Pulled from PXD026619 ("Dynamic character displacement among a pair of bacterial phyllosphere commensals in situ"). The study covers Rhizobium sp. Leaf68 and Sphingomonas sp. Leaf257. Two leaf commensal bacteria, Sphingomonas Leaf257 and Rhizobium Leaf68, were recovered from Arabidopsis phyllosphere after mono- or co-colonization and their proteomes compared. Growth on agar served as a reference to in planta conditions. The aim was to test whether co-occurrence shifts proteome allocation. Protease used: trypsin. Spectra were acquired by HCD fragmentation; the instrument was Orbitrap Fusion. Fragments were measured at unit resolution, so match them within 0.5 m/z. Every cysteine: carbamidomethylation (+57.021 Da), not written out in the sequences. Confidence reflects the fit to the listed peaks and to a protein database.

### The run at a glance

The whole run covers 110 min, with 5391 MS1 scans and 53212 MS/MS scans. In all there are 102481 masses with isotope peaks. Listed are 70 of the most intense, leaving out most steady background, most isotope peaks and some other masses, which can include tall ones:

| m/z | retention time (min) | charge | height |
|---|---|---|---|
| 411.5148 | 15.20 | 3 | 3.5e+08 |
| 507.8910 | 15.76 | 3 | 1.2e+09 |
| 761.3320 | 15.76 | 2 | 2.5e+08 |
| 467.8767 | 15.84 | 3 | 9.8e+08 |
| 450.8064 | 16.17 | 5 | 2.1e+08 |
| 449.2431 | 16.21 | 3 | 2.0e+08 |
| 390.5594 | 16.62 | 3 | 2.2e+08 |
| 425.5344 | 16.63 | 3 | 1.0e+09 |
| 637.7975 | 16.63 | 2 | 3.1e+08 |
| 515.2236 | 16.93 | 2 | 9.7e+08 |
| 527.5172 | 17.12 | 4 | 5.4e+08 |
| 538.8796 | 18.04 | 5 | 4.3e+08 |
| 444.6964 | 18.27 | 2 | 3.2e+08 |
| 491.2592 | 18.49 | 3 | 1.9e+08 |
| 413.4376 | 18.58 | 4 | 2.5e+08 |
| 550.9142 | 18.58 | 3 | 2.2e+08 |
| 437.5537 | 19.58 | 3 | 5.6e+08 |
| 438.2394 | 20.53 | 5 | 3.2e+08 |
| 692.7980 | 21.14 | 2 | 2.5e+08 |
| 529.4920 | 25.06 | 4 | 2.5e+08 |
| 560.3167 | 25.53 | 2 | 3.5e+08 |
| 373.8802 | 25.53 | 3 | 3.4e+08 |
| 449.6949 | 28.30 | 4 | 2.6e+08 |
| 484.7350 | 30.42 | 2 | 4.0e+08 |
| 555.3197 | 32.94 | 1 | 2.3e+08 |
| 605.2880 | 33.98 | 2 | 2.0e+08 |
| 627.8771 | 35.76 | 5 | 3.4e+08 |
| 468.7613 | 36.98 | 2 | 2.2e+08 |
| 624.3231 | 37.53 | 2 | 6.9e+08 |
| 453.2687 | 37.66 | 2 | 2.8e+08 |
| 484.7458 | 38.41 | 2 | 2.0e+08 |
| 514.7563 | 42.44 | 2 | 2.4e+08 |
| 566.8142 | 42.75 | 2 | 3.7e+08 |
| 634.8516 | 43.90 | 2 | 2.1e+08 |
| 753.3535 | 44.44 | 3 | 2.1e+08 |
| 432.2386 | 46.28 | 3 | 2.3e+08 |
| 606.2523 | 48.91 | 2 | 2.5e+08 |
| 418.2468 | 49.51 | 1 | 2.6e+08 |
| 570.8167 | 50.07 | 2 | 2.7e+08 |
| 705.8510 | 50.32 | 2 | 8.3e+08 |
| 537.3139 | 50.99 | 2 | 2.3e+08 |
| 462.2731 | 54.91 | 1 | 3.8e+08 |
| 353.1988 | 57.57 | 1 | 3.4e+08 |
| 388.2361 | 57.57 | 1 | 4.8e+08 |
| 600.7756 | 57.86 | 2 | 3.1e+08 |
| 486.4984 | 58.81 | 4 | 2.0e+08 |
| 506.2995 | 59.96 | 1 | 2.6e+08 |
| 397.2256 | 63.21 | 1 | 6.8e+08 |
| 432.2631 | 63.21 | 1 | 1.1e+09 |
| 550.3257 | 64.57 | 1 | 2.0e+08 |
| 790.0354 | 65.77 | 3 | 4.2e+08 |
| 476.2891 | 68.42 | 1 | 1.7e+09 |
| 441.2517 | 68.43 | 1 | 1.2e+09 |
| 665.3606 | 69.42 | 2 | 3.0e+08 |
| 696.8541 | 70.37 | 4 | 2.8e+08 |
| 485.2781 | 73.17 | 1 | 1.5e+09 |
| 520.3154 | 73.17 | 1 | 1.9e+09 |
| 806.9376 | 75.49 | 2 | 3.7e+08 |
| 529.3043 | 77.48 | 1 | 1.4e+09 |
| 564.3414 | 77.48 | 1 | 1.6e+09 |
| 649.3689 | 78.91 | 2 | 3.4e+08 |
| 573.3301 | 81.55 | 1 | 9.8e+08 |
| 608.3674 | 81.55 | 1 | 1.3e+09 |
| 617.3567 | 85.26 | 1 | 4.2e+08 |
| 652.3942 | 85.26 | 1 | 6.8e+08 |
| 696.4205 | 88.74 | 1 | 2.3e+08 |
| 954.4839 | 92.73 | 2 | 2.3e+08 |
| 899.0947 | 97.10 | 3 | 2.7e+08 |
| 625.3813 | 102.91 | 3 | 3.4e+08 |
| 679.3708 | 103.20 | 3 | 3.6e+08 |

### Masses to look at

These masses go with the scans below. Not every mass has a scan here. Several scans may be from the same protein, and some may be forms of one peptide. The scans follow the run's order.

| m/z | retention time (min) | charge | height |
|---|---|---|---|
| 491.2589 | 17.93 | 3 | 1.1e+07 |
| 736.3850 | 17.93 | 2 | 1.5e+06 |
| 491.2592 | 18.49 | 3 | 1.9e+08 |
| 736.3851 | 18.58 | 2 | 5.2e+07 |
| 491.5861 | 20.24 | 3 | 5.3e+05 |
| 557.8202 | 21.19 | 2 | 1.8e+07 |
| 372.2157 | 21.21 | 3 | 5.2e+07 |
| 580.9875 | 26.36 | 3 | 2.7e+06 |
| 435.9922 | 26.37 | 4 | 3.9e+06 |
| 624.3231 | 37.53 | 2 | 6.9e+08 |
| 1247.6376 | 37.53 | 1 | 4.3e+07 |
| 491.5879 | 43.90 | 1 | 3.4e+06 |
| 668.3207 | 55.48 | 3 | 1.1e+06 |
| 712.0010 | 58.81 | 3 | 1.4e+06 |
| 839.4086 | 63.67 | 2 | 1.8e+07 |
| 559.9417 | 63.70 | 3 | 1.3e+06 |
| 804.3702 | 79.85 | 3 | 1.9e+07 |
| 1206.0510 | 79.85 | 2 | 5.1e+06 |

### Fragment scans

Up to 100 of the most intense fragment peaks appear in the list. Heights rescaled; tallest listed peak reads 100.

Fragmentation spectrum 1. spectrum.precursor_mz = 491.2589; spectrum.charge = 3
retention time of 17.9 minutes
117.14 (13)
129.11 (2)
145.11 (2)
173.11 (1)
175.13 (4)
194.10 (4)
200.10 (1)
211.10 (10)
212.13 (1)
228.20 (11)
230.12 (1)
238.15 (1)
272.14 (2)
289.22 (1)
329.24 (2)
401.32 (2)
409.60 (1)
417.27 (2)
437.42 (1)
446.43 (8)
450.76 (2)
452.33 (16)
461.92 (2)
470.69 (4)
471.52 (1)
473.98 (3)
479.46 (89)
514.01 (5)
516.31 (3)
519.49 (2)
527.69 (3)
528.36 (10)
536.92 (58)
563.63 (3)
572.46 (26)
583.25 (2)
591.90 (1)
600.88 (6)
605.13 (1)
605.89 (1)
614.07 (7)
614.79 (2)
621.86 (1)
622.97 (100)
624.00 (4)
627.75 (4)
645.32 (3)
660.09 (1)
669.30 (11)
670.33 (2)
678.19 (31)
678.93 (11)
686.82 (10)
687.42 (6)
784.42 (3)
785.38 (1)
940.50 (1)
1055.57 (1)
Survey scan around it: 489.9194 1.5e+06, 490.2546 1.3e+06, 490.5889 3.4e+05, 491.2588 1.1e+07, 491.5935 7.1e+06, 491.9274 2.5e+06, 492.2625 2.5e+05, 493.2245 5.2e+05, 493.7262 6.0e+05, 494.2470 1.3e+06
Peaks accounted for: [(175.13, "y1 +R"), (145.11, "y2 2+ +N"), (417.27, "y3 +Q"), (516.31, "y4 +V"), (645.32, "y5 +E"), (401.32, "y6 2+ +R"), (450.76, "y7 2+ +V"), (479.46, "y8 2+ +G"), (536.92, "y9 2+ +D"), (622.97, "y11 2+ +TA"), (686.82, "y12 2+ +Q"), (228.20, "b2 +VQ"), (528.36, "b10 2+"), (272.14, "y2-NH3"), (784.42, "y6-NH3"), (614.07, "y11-H2O 2+"), (452.33, "y12-H2O 3+"), (211.10, "b2-NH3"), (572.46, "y10 2+ or b6"), (785.38, "y6-NH3 isotope")]
Best match: VQTADGVREVQNR
Est. probability: 99%
Protein: OmpA family protein (N4G62_03365, A0ABU5LM94, Sphingomonas sanguinis)

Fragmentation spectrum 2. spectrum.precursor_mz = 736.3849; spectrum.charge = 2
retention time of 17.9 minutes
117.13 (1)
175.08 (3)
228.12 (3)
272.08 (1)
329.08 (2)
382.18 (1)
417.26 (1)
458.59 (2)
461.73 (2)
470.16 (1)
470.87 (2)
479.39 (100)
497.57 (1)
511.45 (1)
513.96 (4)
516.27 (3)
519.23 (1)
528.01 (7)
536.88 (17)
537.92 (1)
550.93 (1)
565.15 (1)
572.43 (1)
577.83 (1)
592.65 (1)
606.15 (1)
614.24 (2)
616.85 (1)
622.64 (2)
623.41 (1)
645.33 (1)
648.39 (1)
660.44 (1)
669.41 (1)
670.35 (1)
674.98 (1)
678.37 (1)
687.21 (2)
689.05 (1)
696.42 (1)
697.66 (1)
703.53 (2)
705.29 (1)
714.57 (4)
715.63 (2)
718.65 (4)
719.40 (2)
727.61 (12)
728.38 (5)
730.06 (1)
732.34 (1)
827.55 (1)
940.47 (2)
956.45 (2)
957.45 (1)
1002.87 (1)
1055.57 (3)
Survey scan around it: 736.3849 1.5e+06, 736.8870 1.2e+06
The same neutral mass as scan 1, at another charge and at about the same time. Recurring here: that scan's b2, y1, y4, y8 2+ and y9 2+.
Peaks accounted for: [(175.08, "y1 +R"), (516.27, "y4 +VQN"), (479.39, "y8 2+"), (536.88, "y9 2+ +D"), (228.12, "b2 +VQ"), (1055.57, "b10"), (727.61, "p-H2O 2+")]
Best match: VQTADGVREVQNR
Est. probability: 99%
Protein: OmpA family protein (N4G62_03365, A0ABU5LM94, Sphingomonas sanguinis)

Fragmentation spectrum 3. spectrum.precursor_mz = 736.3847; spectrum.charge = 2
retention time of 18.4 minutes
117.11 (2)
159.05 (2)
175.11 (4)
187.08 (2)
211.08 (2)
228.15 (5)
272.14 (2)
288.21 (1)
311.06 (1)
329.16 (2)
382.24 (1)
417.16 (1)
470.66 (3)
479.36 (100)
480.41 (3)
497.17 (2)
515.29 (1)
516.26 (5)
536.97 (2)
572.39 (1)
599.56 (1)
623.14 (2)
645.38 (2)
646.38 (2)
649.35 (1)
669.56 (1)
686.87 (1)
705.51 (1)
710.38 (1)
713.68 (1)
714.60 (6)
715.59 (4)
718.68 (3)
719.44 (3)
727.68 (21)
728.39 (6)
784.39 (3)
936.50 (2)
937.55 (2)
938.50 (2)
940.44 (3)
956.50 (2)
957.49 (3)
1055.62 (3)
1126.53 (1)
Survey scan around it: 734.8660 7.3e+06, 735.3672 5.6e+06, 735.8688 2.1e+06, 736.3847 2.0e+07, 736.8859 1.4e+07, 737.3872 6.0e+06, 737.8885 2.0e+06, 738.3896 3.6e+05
Same neutral mass as scan 1, at another charge and at about the same time. Shared peaks include that scan's b2, y1, y4, y5 and y8 2+.
Peaks accounted for: [(175.11, "y1 +R"), (516.26, "y4 +VQN"), (645.38, "y5 +E"), (957.49, "y8 +GVR"), (479.36, "y8 2+"), (228.15, "b2 +VQ"), (329.16, "b3 +T"), (956.50, "b9"), (784.39, "y6-NH3"), (940.44, "y8-NH3"), (211.08, "b2-NH3"), (727.68, "p-H2O 2+")]
Best match: VQTADGVREVQNR
Est. probability: 99%
Protein: OmpA family protein (N4G62_03365, A0ABU5LM94, Sphingomonas sanguinis)

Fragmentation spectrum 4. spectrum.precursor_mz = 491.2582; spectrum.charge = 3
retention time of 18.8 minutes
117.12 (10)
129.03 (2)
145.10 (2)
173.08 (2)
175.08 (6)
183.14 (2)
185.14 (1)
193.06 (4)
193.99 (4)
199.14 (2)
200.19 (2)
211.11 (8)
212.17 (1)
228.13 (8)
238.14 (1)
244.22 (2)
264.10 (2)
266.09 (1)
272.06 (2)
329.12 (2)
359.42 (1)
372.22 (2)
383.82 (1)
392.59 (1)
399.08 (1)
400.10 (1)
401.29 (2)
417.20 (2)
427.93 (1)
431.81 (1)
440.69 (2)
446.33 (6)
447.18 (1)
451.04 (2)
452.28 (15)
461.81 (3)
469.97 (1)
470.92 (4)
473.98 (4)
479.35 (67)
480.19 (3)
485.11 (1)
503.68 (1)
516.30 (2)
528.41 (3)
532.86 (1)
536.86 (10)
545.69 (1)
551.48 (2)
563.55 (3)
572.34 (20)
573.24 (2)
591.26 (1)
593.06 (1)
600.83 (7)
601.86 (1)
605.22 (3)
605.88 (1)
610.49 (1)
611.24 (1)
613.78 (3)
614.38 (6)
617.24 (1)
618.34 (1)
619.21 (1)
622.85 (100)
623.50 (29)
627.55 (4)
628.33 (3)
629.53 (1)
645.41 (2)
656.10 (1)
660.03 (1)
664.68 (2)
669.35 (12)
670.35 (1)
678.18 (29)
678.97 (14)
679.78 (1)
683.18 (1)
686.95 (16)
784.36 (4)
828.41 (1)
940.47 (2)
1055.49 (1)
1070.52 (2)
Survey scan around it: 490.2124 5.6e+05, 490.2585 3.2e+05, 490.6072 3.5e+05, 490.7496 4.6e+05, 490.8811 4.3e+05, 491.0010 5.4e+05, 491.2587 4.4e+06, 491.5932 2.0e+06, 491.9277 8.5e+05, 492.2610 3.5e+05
Same neutral mass as scan 3, at another charge and at about the same time. The peaks in common include that scan's b2, y1, y4, y5 and y8 2+.
Peaks accounted for: [(175.08, "y1 +R"), (145.10, "y2 2+ +N"), (516.30, "y4 +VQ"), (645.41, "y5 +E"), (401.29, "y6 2+ +R"), (479.35, "y8 2+ +GV"), (536.86, "y9 2+ +D"), (622.85, "y11 2+ +TA"), (686.95, "y12 2+ +Q"), (228.13, "b2 +VQ"), (784.36, "y6-NH3"), (613.78, "y11-H2O 2+"), (452.28, "y12-H2O 3+"), (211.11, "b2-NH3"), (200.19, "a2"), (372.22, "a4"), (572.34, "b6 or y10 2+"), (678.18, "y12-H2O 2+ or y12-NH3 2+")]
Best match: VQTADGVREVQNR
Est. probability: 99%
Protein: OmpA family protein (N4G62_03365, A0ABU5LM94, Sphingomonas sanguinis)

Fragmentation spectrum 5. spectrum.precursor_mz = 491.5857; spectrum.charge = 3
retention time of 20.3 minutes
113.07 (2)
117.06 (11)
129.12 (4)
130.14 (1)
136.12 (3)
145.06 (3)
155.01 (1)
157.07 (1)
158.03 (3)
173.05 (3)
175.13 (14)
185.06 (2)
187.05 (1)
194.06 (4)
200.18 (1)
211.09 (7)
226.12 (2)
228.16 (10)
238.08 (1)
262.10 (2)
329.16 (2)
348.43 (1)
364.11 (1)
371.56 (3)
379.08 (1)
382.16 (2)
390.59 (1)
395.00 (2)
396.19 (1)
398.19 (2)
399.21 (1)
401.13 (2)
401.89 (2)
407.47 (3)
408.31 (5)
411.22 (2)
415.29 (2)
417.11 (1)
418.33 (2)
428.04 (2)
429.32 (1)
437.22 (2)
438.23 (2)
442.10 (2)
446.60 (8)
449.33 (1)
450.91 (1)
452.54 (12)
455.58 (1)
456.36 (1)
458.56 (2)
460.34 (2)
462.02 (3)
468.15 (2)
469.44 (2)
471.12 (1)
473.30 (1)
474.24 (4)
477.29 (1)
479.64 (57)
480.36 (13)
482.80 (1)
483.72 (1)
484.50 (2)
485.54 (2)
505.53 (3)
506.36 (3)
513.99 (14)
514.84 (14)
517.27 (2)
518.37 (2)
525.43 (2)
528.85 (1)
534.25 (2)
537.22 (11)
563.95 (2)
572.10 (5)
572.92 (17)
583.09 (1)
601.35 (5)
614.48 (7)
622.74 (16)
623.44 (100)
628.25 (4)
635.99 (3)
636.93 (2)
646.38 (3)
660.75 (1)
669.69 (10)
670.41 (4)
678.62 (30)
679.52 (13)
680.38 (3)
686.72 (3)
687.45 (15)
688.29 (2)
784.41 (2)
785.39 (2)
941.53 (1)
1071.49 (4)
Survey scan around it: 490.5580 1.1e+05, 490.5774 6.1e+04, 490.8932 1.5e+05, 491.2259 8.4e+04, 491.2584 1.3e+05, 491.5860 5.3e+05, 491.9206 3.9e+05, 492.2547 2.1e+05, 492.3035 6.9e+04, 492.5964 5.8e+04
Relative to scan 2, this peptide measures about 0.98 Da heavier. Shared peaks include scan 2's b2, y1, y8 2+ and y9 2+.
Peaks accounted for: [(175.13, "y1 +R"), (418.33, "y3 +QN[+0.9840]"), (517.27, "y4 +V"), (646.38, "y5 +E"), (401.89, "y6 2+ +R"), (479.64, "y8 2+ +GV"), (537.22, "y9 2+ +D"), (572.92, "y10 2+ +A"), (623.44, "y11 2+ +T"), (687.45, "y12 2+ +Q"), (228.16, "b2 +VQ"), (329.16, "b3 +T"), (572.10, "b6 +ADG"), (158.03, "y1-NH3"), (628.25, "y5-H2O"), (211.09, "b2-NH3"), (678.62, "y12-H2O 2+ or y12-NH3 2+")]
Best match: VQTADGVREVQN[+0.9840]R
Est. probability: 75%
Next best: VQTADGVREVQ[+0.9840]NR (15%)
Protein: OmpA family protein (N4G62_03365, A0ABU5LM94, Sphingomonas sanguinis)

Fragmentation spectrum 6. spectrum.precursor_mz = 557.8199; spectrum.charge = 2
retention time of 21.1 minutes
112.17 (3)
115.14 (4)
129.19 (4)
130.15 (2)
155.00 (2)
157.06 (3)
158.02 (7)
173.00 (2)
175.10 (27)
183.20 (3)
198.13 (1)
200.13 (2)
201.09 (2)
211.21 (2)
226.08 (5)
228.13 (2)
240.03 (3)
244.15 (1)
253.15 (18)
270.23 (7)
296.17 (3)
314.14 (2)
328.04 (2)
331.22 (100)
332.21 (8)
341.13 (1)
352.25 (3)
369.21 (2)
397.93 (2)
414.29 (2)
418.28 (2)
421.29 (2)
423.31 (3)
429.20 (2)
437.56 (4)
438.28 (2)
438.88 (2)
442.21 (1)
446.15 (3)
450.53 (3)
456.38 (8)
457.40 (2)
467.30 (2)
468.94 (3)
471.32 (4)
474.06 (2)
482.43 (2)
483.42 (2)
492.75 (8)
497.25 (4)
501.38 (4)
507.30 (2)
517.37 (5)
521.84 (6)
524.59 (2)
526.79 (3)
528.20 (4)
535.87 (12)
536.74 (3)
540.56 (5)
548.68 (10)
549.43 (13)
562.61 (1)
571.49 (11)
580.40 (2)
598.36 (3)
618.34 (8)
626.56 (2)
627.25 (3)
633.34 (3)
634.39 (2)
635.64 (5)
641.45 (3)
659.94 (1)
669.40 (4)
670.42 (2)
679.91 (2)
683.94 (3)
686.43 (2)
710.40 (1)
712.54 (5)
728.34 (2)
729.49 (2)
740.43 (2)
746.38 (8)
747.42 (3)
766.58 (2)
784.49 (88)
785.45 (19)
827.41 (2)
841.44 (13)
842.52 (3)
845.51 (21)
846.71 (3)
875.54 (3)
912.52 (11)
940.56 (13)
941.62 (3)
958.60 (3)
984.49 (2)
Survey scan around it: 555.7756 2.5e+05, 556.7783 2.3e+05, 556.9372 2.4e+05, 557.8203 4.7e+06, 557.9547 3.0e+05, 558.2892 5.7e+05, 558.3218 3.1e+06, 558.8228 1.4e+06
Peaks accounted for: [(175.10, "y1 +R"), (331.22, "y3 +GV"), (517.37, "y5 +AD"), (618.34, "y6 +T"), (746.38, "y7 +Q"), (845.51, "y8 +V"), (270.23, "b2 +LR"), (497.25, "b4 +VQ"), (598.36, "b5 +T"), (669.40, "b6 +A"), (784.49, "b7 +D"), (841.44, "b8 +G"), (940.56, "b9 +V"), (429.20, "y4-NH3"), (728.34, "y7-H2O"), (253.15, "b2-NH3"), (352.25, "b3-NH3"), (641.45, "a6"), (912.52, "a9"), (548.68, "p-H2O 2+"), (747.42, "y7 isotope"), (785.45, "b7 isotope"), (842.52, "b8 isotope"), (941.62, "b9 isotope")]
Best match: LRVQTADGVR
Est. probability: 99%
Protein: OmpA family protein (N4G62_03365, A0ABU5LM94, Sphingomonas sanguinis)

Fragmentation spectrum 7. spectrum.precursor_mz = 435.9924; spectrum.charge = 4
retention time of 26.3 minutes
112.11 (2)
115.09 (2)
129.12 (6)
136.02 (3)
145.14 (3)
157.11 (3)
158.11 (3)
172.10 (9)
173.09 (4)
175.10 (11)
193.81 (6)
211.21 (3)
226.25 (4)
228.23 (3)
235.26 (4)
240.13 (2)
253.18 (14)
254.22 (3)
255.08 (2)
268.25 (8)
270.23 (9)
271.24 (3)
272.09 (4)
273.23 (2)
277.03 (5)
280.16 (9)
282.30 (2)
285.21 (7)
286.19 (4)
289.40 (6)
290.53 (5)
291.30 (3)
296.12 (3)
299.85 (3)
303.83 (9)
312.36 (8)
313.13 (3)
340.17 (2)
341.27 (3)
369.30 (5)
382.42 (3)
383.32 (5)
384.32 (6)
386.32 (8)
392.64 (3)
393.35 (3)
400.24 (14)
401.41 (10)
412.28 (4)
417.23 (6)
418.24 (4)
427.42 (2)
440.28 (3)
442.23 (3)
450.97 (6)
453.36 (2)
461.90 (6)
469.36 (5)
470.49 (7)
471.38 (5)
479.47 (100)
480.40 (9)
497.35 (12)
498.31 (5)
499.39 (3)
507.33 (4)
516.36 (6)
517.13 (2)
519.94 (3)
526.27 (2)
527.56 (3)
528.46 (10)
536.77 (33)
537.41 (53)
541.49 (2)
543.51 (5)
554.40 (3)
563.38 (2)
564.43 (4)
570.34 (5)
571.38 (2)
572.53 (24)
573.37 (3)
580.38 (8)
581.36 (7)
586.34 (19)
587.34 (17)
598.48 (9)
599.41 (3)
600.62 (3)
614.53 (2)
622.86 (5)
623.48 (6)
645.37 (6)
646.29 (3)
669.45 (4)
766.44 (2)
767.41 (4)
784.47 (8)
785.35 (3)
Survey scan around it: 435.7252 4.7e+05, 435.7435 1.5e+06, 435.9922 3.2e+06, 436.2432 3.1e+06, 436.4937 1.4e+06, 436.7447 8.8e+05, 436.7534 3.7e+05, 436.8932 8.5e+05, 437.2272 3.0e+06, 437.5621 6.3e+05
Compared with scan 2, this peptide measures about 269.19 Da heavier. The peaks in common include that scan's y1, y4, y8 2+ and y9 2+. Shifted by that mass: scan 2's b2 to 497.35 (b4 here).
Peaks accounted for: [(175.10, "y1 +R"), (417.23, "y3 +QN"), (516.36, "y4 +V"), (645.37, "y5 +E"), (479.47, "y8 2+ +GVR"), (536.77, "y9 2+ +D"), (572.53, "y10 2+ +A"), (270.23, "b2 +LR"), (369.30, "b3 +V"), (497.35, "b4 +Q"), (598.48, "b5 +T"), (669.45, "b6 +A"), (400.24, "y3-NH3"), (253.18, "b2-NH3"), (341.27, "a3"), (599.41, "b5 isotope"), (646.29, "y5 isotope")]
Best match: LRVQTADGVREVQNR
Est. probability: 99%
Protein: OmpA family protein (N4G62_03365, A0ABU5LM94, Sphingomonas sanguinis)

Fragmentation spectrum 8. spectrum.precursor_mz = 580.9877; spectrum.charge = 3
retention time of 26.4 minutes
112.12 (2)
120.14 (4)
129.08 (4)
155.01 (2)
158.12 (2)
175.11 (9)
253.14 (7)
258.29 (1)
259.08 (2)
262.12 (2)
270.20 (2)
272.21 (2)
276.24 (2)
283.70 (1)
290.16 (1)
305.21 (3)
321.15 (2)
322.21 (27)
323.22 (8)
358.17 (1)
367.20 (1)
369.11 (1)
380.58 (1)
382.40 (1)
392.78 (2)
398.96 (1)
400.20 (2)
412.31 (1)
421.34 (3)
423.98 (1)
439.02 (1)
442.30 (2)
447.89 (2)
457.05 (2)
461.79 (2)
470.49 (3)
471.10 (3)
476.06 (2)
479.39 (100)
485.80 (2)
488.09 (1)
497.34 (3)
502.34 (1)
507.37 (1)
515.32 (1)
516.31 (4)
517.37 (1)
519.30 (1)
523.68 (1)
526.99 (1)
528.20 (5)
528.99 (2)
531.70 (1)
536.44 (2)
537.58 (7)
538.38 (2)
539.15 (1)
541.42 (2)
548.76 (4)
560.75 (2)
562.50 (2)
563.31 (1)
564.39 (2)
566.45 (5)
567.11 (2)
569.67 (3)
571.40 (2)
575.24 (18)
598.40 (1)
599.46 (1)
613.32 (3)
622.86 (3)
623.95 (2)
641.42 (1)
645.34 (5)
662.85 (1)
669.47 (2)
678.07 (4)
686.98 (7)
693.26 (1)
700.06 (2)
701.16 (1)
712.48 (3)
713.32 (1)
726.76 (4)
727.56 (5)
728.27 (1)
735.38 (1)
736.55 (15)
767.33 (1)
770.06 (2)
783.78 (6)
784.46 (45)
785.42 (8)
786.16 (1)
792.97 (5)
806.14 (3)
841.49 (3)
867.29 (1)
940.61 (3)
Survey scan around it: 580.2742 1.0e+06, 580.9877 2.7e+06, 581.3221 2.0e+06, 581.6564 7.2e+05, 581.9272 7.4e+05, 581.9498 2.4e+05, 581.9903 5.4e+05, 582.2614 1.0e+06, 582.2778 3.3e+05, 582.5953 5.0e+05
The same neutral mass as scan 7, in a different charge state and at about the same time. Shared peaks include scan 7's b4, b6, y1, y4, y5 and y8 2+.
Peaks accounted for: [(175.11, "y1 +R"), (516.31, "y4 +VQN"), (645.34, "y5 +E"), (479.39, "y8 2+ +GVR"), (622.86, "y11 2+ +TAD"), (686.98, "y12 2+ +Q"), (736.55, "y13 2+ +V"), (497.34, "b4"), (669.47, "b6 +TA"), (841.49, "b8 +DG"), (421.34, "b8 2+"), (940.61, "b9 +V"), (613.32, "b11 2+ +RE"), (253.14, "b2-NH3"), (575.24, "p-H2O 3+"), (517.37, "y4 isotope")]
Best match: LRVQTADGVREVQNR
Est. probability: 99%
Protein: OmpA family protein (N4G62_03365, A0ABU5LM94, Sphingomonas sanguinis)

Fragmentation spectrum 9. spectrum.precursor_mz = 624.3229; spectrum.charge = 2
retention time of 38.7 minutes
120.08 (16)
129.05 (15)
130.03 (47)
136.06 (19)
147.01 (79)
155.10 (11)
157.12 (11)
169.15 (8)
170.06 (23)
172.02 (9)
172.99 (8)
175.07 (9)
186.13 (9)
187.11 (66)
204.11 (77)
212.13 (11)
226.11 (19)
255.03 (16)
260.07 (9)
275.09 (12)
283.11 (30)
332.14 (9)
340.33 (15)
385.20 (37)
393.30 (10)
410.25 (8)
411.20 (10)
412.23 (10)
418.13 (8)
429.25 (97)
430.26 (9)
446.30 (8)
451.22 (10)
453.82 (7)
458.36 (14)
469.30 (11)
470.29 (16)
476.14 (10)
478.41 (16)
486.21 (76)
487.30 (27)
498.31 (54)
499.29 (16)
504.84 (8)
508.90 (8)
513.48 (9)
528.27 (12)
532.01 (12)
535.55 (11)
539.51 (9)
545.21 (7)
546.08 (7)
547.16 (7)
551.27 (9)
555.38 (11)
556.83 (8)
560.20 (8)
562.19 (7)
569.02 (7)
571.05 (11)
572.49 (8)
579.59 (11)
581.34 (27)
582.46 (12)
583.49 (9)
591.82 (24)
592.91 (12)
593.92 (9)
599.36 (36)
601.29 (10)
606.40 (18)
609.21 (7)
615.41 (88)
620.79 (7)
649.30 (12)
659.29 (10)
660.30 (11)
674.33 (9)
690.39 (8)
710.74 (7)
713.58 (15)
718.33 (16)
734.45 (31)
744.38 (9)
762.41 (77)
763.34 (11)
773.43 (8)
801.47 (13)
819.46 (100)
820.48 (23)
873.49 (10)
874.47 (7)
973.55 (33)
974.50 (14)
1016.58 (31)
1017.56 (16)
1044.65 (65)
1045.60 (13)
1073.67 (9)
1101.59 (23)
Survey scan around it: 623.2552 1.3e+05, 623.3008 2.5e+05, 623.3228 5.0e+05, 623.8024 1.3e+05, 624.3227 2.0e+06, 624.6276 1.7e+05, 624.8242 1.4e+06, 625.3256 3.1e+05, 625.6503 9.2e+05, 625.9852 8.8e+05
Peaks accounted for: [(147.01, "y1 +Q"), (204.11, "y2 +G"), (275.09, "y3 +A"), (332.14, "y4 +G"), (429.25, "y5 +P"), (486.21, "y6 +G"), (649.30, "y7 +Y"), (385.20, "b3 +RVE"), (498.31, "b4 +I"), (599.36, "b5 +T"), (762.41, "b6 +Y"), (819.46, "b7 +G"), (973.55, "b9 +PG"), (1044.65, "b10 +A"), (1101.59, "b11 +G"), (186.13, "y2-H2O"), (187.11, "y2-NH3"), (411.20, "y5-H2O"), (581.34, "b5-H2O"), (744.38, "b6-H2O"), (801.47, "b7-H2O"), (470.29, "a4"), (129.05, "y1-H2O or a1"), (615.41, "p-H2O 2+"), (136.06, "immonium Y"), (430.26, "y5 isotope"), (487.30, "y6 isotope"), (499.29, "b4 isotope"), (582.46, "b5-H2O isotope"), (763.34, "b6 isotope"), (820.48, "b7 isotope"), (1045.60, "b10 isotope")]
Best match: RVEITYGPGAGQ
Est. probability: 99%
Protein: OmpA family protein (N4G62_03365, A0ABU5LM94, Sphingomonas sanguinis)

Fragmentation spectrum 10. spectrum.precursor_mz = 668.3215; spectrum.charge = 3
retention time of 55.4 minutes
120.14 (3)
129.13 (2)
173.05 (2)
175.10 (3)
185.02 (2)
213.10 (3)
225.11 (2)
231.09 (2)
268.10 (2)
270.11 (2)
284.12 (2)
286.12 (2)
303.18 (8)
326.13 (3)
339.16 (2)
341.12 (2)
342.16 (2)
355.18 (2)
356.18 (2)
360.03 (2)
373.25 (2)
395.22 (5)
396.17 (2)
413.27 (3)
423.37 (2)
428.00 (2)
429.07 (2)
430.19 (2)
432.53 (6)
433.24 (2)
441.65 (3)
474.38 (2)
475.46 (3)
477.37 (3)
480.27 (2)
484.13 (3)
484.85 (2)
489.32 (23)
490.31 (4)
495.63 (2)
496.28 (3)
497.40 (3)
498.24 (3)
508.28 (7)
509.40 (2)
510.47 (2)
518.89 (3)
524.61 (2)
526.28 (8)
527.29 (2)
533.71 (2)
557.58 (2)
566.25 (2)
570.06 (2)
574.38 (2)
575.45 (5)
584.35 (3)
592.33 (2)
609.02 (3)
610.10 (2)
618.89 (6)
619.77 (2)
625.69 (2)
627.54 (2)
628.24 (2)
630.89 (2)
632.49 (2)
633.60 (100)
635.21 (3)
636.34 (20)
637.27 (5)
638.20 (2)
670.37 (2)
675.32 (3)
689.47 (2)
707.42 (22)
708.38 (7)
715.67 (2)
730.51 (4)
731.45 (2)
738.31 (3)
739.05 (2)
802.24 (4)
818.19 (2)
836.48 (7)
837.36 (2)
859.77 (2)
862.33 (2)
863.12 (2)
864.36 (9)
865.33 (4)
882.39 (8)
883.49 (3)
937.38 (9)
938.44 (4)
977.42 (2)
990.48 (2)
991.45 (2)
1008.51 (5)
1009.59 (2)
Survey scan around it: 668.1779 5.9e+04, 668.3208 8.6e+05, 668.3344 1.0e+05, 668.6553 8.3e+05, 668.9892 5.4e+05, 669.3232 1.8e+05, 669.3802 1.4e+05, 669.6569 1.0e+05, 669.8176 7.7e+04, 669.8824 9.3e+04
Peaks accounted for: [(175.10, "y1 +R"), (303.18, "y2 +Q"), (489.32, "y4 +GE"), (636.34, "y5 +F"), (707.42, "y6 +A"), (836.48, "y7 +E"), (937.38, "y8 +T"), (1008.51, "y9 +A"), (633.60, "y12 2+ +GSI"), (326.13, "b3 +TSH"), (413.27, "b4 +S"), (526.28, "b5 +I"), (738.31, "b7 +PD"), (882.39, "b9 +GS"), (584.35, "b12 2+ +IAT"), (395.22, "b4-H2O"), (508.28, "b5-H2O"), (864.36, "b9-H2O"), (120.14, "immonium F"), (396.17, "b4-H2O isotope"), (490.31, "y4 isotope"), (509.40, "b5-H2O isotope"), (527.29, "b5 isotope"), (637.27, "y5 isotope"), (708.38, "y6 isotope"), (837.36, "y7 isotope"), (865.33, "b9-H2O isotope"), (883.49, "b9 isotope"), (938.44, "y8 isotope"), (1009.59, "y9 isotope")]
Best match: TSHSIPDGSIATEAFGEQR
Est. probability: 99%
Protein: OmpA family protein (N4G62_03365, A0ABU5LM94, Sphingomonas sanguinis)

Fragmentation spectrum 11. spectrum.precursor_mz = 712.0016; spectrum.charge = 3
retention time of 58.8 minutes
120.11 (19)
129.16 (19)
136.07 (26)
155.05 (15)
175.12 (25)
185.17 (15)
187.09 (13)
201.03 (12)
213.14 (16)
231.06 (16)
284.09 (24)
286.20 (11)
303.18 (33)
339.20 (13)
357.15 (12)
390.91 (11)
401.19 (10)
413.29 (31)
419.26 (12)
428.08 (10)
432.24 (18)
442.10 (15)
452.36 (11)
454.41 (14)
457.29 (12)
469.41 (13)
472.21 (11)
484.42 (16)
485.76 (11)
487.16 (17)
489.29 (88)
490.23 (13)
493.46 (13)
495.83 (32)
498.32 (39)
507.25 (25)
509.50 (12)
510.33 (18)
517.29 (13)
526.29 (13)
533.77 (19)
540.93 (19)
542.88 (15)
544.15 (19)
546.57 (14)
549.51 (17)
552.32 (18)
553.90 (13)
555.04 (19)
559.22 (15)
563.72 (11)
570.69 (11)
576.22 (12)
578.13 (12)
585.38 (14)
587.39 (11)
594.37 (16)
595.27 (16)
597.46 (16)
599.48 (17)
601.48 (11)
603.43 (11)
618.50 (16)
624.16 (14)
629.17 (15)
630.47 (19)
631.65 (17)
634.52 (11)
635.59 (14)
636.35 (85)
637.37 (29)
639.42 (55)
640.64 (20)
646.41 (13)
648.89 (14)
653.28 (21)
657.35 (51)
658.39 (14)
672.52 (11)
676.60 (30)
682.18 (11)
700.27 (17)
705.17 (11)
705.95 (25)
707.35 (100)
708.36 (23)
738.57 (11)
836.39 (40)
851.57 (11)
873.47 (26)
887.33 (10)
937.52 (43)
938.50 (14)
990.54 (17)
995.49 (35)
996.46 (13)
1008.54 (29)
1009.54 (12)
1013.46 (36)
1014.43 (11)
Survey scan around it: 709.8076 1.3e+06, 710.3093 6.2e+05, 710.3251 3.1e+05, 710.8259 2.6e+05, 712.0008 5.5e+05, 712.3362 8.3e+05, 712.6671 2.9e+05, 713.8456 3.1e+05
Compared with scan 10, the neutral mass is about 131.04 Da heavier. The peaks in common include that scan's y1, y2, y4, y5, y6, y7, y8 and y9. Moved by the same mass: that scan's b3 to 457.29 (b4 here), b4 to 544.15 (b5 here), b5 to 657.35 (b6 here), b9 to 1013.46 (b10 here).
Peaks accounted for: [(175.12, "y1 +R"), (303.18, "y2 +Q"), (432.24, "y3 +E"), (489.29, "y4 +G"), (636.35, "y5 +F"), (707.35, "y6 +A"), (836.39, "y7 +E"), (937.52, "y8 +T"), (1008.54, "y9 +A"), (457.29, "b4"), (544.15, "b5 +S"), (657.35, "b6 +I"), (1013.46, "b10"), (507.25, "b10 2+"), (599.48, "b12 2+ +IA"), (286.20, "y2-NH3"), (472.21, "y4-NH3"), (990.54, "y9-H2O"), (639.42, "b6-H2O"), (995.49, "b10-H2O"), (498.32, "b10-H2O 2+"), (120.11, "immonium F"), (490.23, "y4 isotope"), (637.37, "y5 isotope"), (658.39, "b6 isotope"), (708.36, "y6 isotope"), (938.50, "y8 isotope"), (996.46, "b10-H2O isotope"), (1009.54, "y9 isotope"), (1014.43, "b10 isotope")]
Best match: MTSHSIPDGSIATEAFGEQR
Est. probability: 99%
Protein: OmpA family protein (N4G62_03365, A0ABU5LM94, Sphingomonas sanguinis)

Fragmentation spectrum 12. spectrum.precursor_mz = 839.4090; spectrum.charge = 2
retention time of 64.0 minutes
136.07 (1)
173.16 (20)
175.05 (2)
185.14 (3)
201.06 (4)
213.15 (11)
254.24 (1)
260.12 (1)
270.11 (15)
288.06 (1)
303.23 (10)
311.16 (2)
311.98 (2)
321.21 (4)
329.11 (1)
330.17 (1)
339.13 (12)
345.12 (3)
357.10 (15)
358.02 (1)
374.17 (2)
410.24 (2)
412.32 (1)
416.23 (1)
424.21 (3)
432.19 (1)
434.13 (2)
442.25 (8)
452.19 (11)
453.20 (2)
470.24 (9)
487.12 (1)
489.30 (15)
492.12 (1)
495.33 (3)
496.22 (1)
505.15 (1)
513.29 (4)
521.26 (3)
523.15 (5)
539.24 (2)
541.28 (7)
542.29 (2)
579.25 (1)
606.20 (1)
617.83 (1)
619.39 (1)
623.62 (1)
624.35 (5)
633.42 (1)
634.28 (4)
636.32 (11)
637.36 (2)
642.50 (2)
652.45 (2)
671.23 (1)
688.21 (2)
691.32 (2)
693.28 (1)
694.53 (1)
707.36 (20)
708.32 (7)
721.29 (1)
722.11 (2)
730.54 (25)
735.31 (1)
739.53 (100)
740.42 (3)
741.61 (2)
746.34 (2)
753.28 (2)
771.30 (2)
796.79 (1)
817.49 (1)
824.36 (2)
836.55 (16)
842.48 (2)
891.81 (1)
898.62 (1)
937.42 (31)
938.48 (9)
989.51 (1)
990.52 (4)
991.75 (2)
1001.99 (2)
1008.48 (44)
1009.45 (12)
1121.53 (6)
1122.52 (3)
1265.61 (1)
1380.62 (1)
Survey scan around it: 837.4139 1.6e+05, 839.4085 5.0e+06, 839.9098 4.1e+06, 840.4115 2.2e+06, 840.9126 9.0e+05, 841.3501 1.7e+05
Relative to scan 10, the neutral mass is about 325.14 Da lighter. Shared peaks include that scan's y1, y2, y4, y5, y6, y7, y8 and y9. Moved by the same mass: scan 10's b5 to 201.06 (b2 here).
Peaks accounted for: [(175.05, "y1 +R"), (303.23, "y2 +Q"), (489.30, "y4 +GE"), (636.32, "y5 +F"), (707.36, "y6 +A"), (836.55, "y7 +E"), (937.42, "y8 +T"), (1008.48, "y9 +A"), (1121.53, "y10 +I"), (739.53, "y14 2+"), (201.06, "b2 +SI"), (470.24, "b5 +PDG"), (990.52, "y9-H2O"), (624.35, "y12-H2O 2+"), (730.54, "y14-H2O 2+"), (452.19, "b5-H2O"), (173.16, "a2"), (270.11, "a3"), (442.25, "a5"), (637.36, "y5 isotope"), (708.32, "y6 isotope"), (938.48, "y8 isotope"), (1009.45, "y9 isotope"), (1122.52, "y10 isotope")]
Best match: SIPDGSIATEAFGEQR
Est. probability: 99%
Protein: OmpA family protein (N4G62_03365, A0ABU5LM94, Sphingomonas sanguinis)

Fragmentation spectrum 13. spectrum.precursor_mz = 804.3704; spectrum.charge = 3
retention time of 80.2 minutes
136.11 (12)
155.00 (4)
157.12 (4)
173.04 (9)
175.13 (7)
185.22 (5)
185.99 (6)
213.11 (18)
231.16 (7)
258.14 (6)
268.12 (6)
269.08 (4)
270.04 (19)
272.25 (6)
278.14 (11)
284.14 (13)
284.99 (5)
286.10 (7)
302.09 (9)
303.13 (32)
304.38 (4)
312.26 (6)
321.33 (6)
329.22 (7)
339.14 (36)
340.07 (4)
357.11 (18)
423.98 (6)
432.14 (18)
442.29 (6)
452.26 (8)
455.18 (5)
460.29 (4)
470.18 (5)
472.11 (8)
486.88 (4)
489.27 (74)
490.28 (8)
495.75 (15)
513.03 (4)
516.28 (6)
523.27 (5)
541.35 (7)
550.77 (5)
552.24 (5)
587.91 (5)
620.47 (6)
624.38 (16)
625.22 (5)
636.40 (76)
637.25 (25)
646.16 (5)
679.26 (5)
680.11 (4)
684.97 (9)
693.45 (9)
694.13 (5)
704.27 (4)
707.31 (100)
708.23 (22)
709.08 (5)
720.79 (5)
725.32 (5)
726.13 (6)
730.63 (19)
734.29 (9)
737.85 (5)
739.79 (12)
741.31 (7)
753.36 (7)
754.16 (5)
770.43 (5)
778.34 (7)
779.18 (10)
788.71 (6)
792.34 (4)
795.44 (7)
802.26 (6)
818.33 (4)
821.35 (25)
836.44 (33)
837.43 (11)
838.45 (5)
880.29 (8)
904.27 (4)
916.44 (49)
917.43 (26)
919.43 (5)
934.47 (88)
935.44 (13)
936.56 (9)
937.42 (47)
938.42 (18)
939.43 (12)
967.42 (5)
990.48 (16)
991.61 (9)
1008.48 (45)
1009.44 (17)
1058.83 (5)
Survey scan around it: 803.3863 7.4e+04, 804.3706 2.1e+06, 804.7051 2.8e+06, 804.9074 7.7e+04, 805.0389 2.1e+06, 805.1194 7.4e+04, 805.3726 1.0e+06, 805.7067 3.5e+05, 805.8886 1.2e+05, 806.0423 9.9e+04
Compared with scan 11, the neutral mass is about 277.11 Da heavier. Recurring here: that scan's y2, y3, y4, y5, y6, y7, y8 and y9. Moved by the same mass, divided by the ion's charge: that scan's b4 to 734.29 (b6 here), b5 to 821.35 (b7 here), b6 to 934.47 (b8 here), b12 2+ to 737.85 (b14 2+ here).
Peaks accounted for: [(175.13, "y1 +R"), (303.13, "y2 +Q"), (432.14, "y3 +E"), (489.27, "y4 +G"), (636.40, "y5 +F"), (707.31, "y6 +A"), (836.44, "y7 +E"), (937.42, "y8 +T"), (1008.48, "y9 +A"), (739.79, "y14 2+"), (278.14, "b2 +[+43.0058]-AY"), (734.29, "b6"), (821.35, "b7 +S"), (934.47, "b8 +I"), (737.85, "b14 2+"), (157.12, "y1-H2O"), (919.43, "y8-H2O"), (624.38, "y12-H2O 2+"), (916.44, "b8-H2O"), (693.45, "b13-H2O 2+"), (990.48, "b19 2+ or y9-H2O"), (136.11, "immonium Y"), (490.28, "y4 isotope"), (637.25, "y5 isotope"), (708.23, "y6 isotope"), (837.43, "y7 isotope"), (917.43, "b8-H2O isotope"), (935.44, "b8 isotope"), (938.42, "y8 isotope"), (1009.44, "y9 isotope")]
Best match: [+43.0058]-AYMTSHSIPDGSIATEAFGEQR
Est. probability: 70%
Protein: OmpA family protein (N4G62_03365, A0ABU5LM94, Sphingomonas sanguinis), if the peptide is right

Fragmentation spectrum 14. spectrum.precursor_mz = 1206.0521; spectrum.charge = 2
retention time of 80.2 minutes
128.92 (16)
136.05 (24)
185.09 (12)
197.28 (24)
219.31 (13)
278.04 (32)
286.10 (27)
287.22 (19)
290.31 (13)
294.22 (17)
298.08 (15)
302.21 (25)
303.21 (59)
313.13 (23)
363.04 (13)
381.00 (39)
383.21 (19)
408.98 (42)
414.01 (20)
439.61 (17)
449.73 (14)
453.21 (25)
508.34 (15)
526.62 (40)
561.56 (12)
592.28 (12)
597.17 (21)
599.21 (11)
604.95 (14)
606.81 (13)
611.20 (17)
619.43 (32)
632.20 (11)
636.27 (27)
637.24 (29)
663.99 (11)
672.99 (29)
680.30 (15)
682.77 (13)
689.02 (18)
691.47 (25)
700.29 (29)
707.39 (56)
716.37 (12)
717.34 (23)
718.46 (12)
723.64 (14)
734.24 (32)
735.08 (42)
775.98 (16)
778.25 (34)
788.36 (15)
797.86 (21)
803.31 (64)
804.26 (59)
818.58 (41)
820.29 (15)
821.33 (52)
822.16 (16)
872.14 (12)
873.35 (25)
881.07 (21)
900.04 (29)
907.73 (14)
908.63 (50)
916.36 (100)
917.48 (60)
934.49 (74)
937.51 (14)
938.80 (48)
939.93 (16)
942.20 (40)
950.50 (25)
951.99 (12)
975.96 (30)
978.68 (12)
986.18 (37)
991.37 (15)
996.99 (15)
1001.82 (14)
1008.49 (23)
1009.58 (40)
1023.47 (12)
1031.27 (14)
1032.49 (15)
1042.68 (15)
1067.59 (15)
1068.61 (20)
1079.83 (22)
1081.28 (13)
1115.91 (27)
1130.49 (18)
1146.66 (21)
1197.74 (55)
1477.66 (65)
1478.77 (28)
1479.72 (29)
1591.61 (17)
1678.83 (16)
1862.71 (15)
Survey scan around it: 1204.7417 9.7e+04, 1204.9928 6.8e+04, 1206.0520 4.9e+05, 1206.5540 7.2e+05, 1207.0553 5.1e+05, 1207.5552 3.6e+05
Relative to scan 11, this peptide measures about 277.11 Da heavier. Recurring here: scan 11's y2, y5, y6, y8 and y9. Moved by the same mass: that scan's b4 to 734.24 (b6 here), b5 to 821.33 (b7 here), b6 to 934.49 (b8 here).
Peaks accounted for: [(303.21, "y2 +QR"), (636.27, "y5 +FGE"), (707.39, "y6 +A"), (937.51, "y8 +TE"), (1008.49, "y9 +A"), (604.95, "y11 2+ +SI"), (1477.66, "y14 +PDG"), (1067.59, "y20 2+"), (278.04, "b2 +[+43.0058]-AY"), (408.98, "b3 +M"), (597.17, "b5 +TS"), (734.24, "b6 +H"), (821.33, "b7 +S"), (934.49, "b8 +I"), (1031.27, "b9 +P"), (1146.66, "b10 +D"), (286.10, "y2-NH3"), (991.37, "y9-NH3"), (716.37, "b6-H2O"), (803.31, "b7-H2O"), (916.36, "b8-H2O"), (381.00, "a3"), (136.05, "immonium Y"), (822.16, "b7 isotope"), (917.48, "b8-H2O isotope"), (1478.77, "y14 isotope")]
Best match: [+43.0058]-AYMTSHSIPDGSIATEAFGEQR
Est. probability: 85%
Protein: OmpA family protein (N4G62_03365, A0ABU5LM94, Sphingomonas sanguinis)

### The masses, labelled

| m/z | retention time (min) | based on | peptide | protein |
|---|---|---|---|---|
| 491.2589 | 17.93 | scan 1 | VQTADGVREVQNR | OmpA family protein (A0ABU5LM94) |
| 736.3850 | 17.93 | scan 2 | VQTADGVREVQNR | OmpA family protein (A0ABU5LM94) |
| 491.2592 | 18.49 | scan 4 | VQTADGVREVQNR | OmpA family protein (A0ABU5LM94) |
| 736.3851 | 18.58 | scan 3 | VQTADGVREVQNR | OmpA family protein (A0ABU5LM94) |
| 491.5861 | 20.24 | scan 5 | VQTADGVREVQN[+0.9840]R (site uncertain) | OmpA family protein (A0ABU5LM94) |
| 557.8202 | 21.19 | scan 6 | LRVQTADGVR | OmpA family protein (A0ABU5LM94) |
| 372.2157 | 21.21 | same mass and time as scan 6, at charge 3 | LRVQTADGVR | OmpA family protein (A0ABU5LM94) |
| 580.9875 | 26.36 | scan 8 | LRVQTADGVREVQNR | OmpA family protein (A0ABU5LM94) |
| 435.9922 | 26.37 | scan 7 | LRVQTADGVREVQNR | OmpA family protein (A0ABU5LM94) |
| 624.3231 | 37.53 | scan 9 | RVEITYGPGAGQ | OmpA family protein (A0ABU5LM94) |
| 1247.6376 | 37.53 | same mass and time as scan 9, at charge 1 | RVEITYGPGAGQ | OmpA family protein (A0ABU5LM94) |
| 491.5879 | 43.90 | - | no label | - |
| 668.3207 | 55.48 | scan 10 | TSHSIPDGSIATEAFGEQR | OmpA family protein (A0ABU5LM94) |
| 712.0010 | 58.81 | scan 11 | MTSHSIPDGSIATEAFGEQR | OmpA family protein (A0ABU5LM94) |
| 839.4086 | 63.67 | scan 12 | SIPDGSIATEAFGEQR | OmpA family protein (A0ABU5LM94) |
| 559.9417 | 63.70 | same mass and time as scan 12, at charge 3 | SIPDGSIATEAFGEQR | OmpA family protein (A0ABU5LM94) |
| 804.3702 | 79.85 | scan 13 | [+43.0058]-AYMTSHSIPDGSIATEAFGEQR (uncertain) | OmpA family protein (A0ABU5LM94), if the peptide is right |
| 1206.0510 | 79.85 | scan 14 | [+43.0058]-AYMTSHSIPDGSIATEAFGEQR | OmpA family protein (A0ABU5LM94) |

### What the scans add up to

- Scans 1, 2, 3, 4, 5, 6, 7, 8, 9, 10, 11, 12 and 14: 8 peptides of OmpA family protein (N4G62_03365, A0ABU5LM94, Sphingomonas sanguinis). These scans cover residues 325-346 and 349-375 of its 375 residues. Scan 13 may belong here too.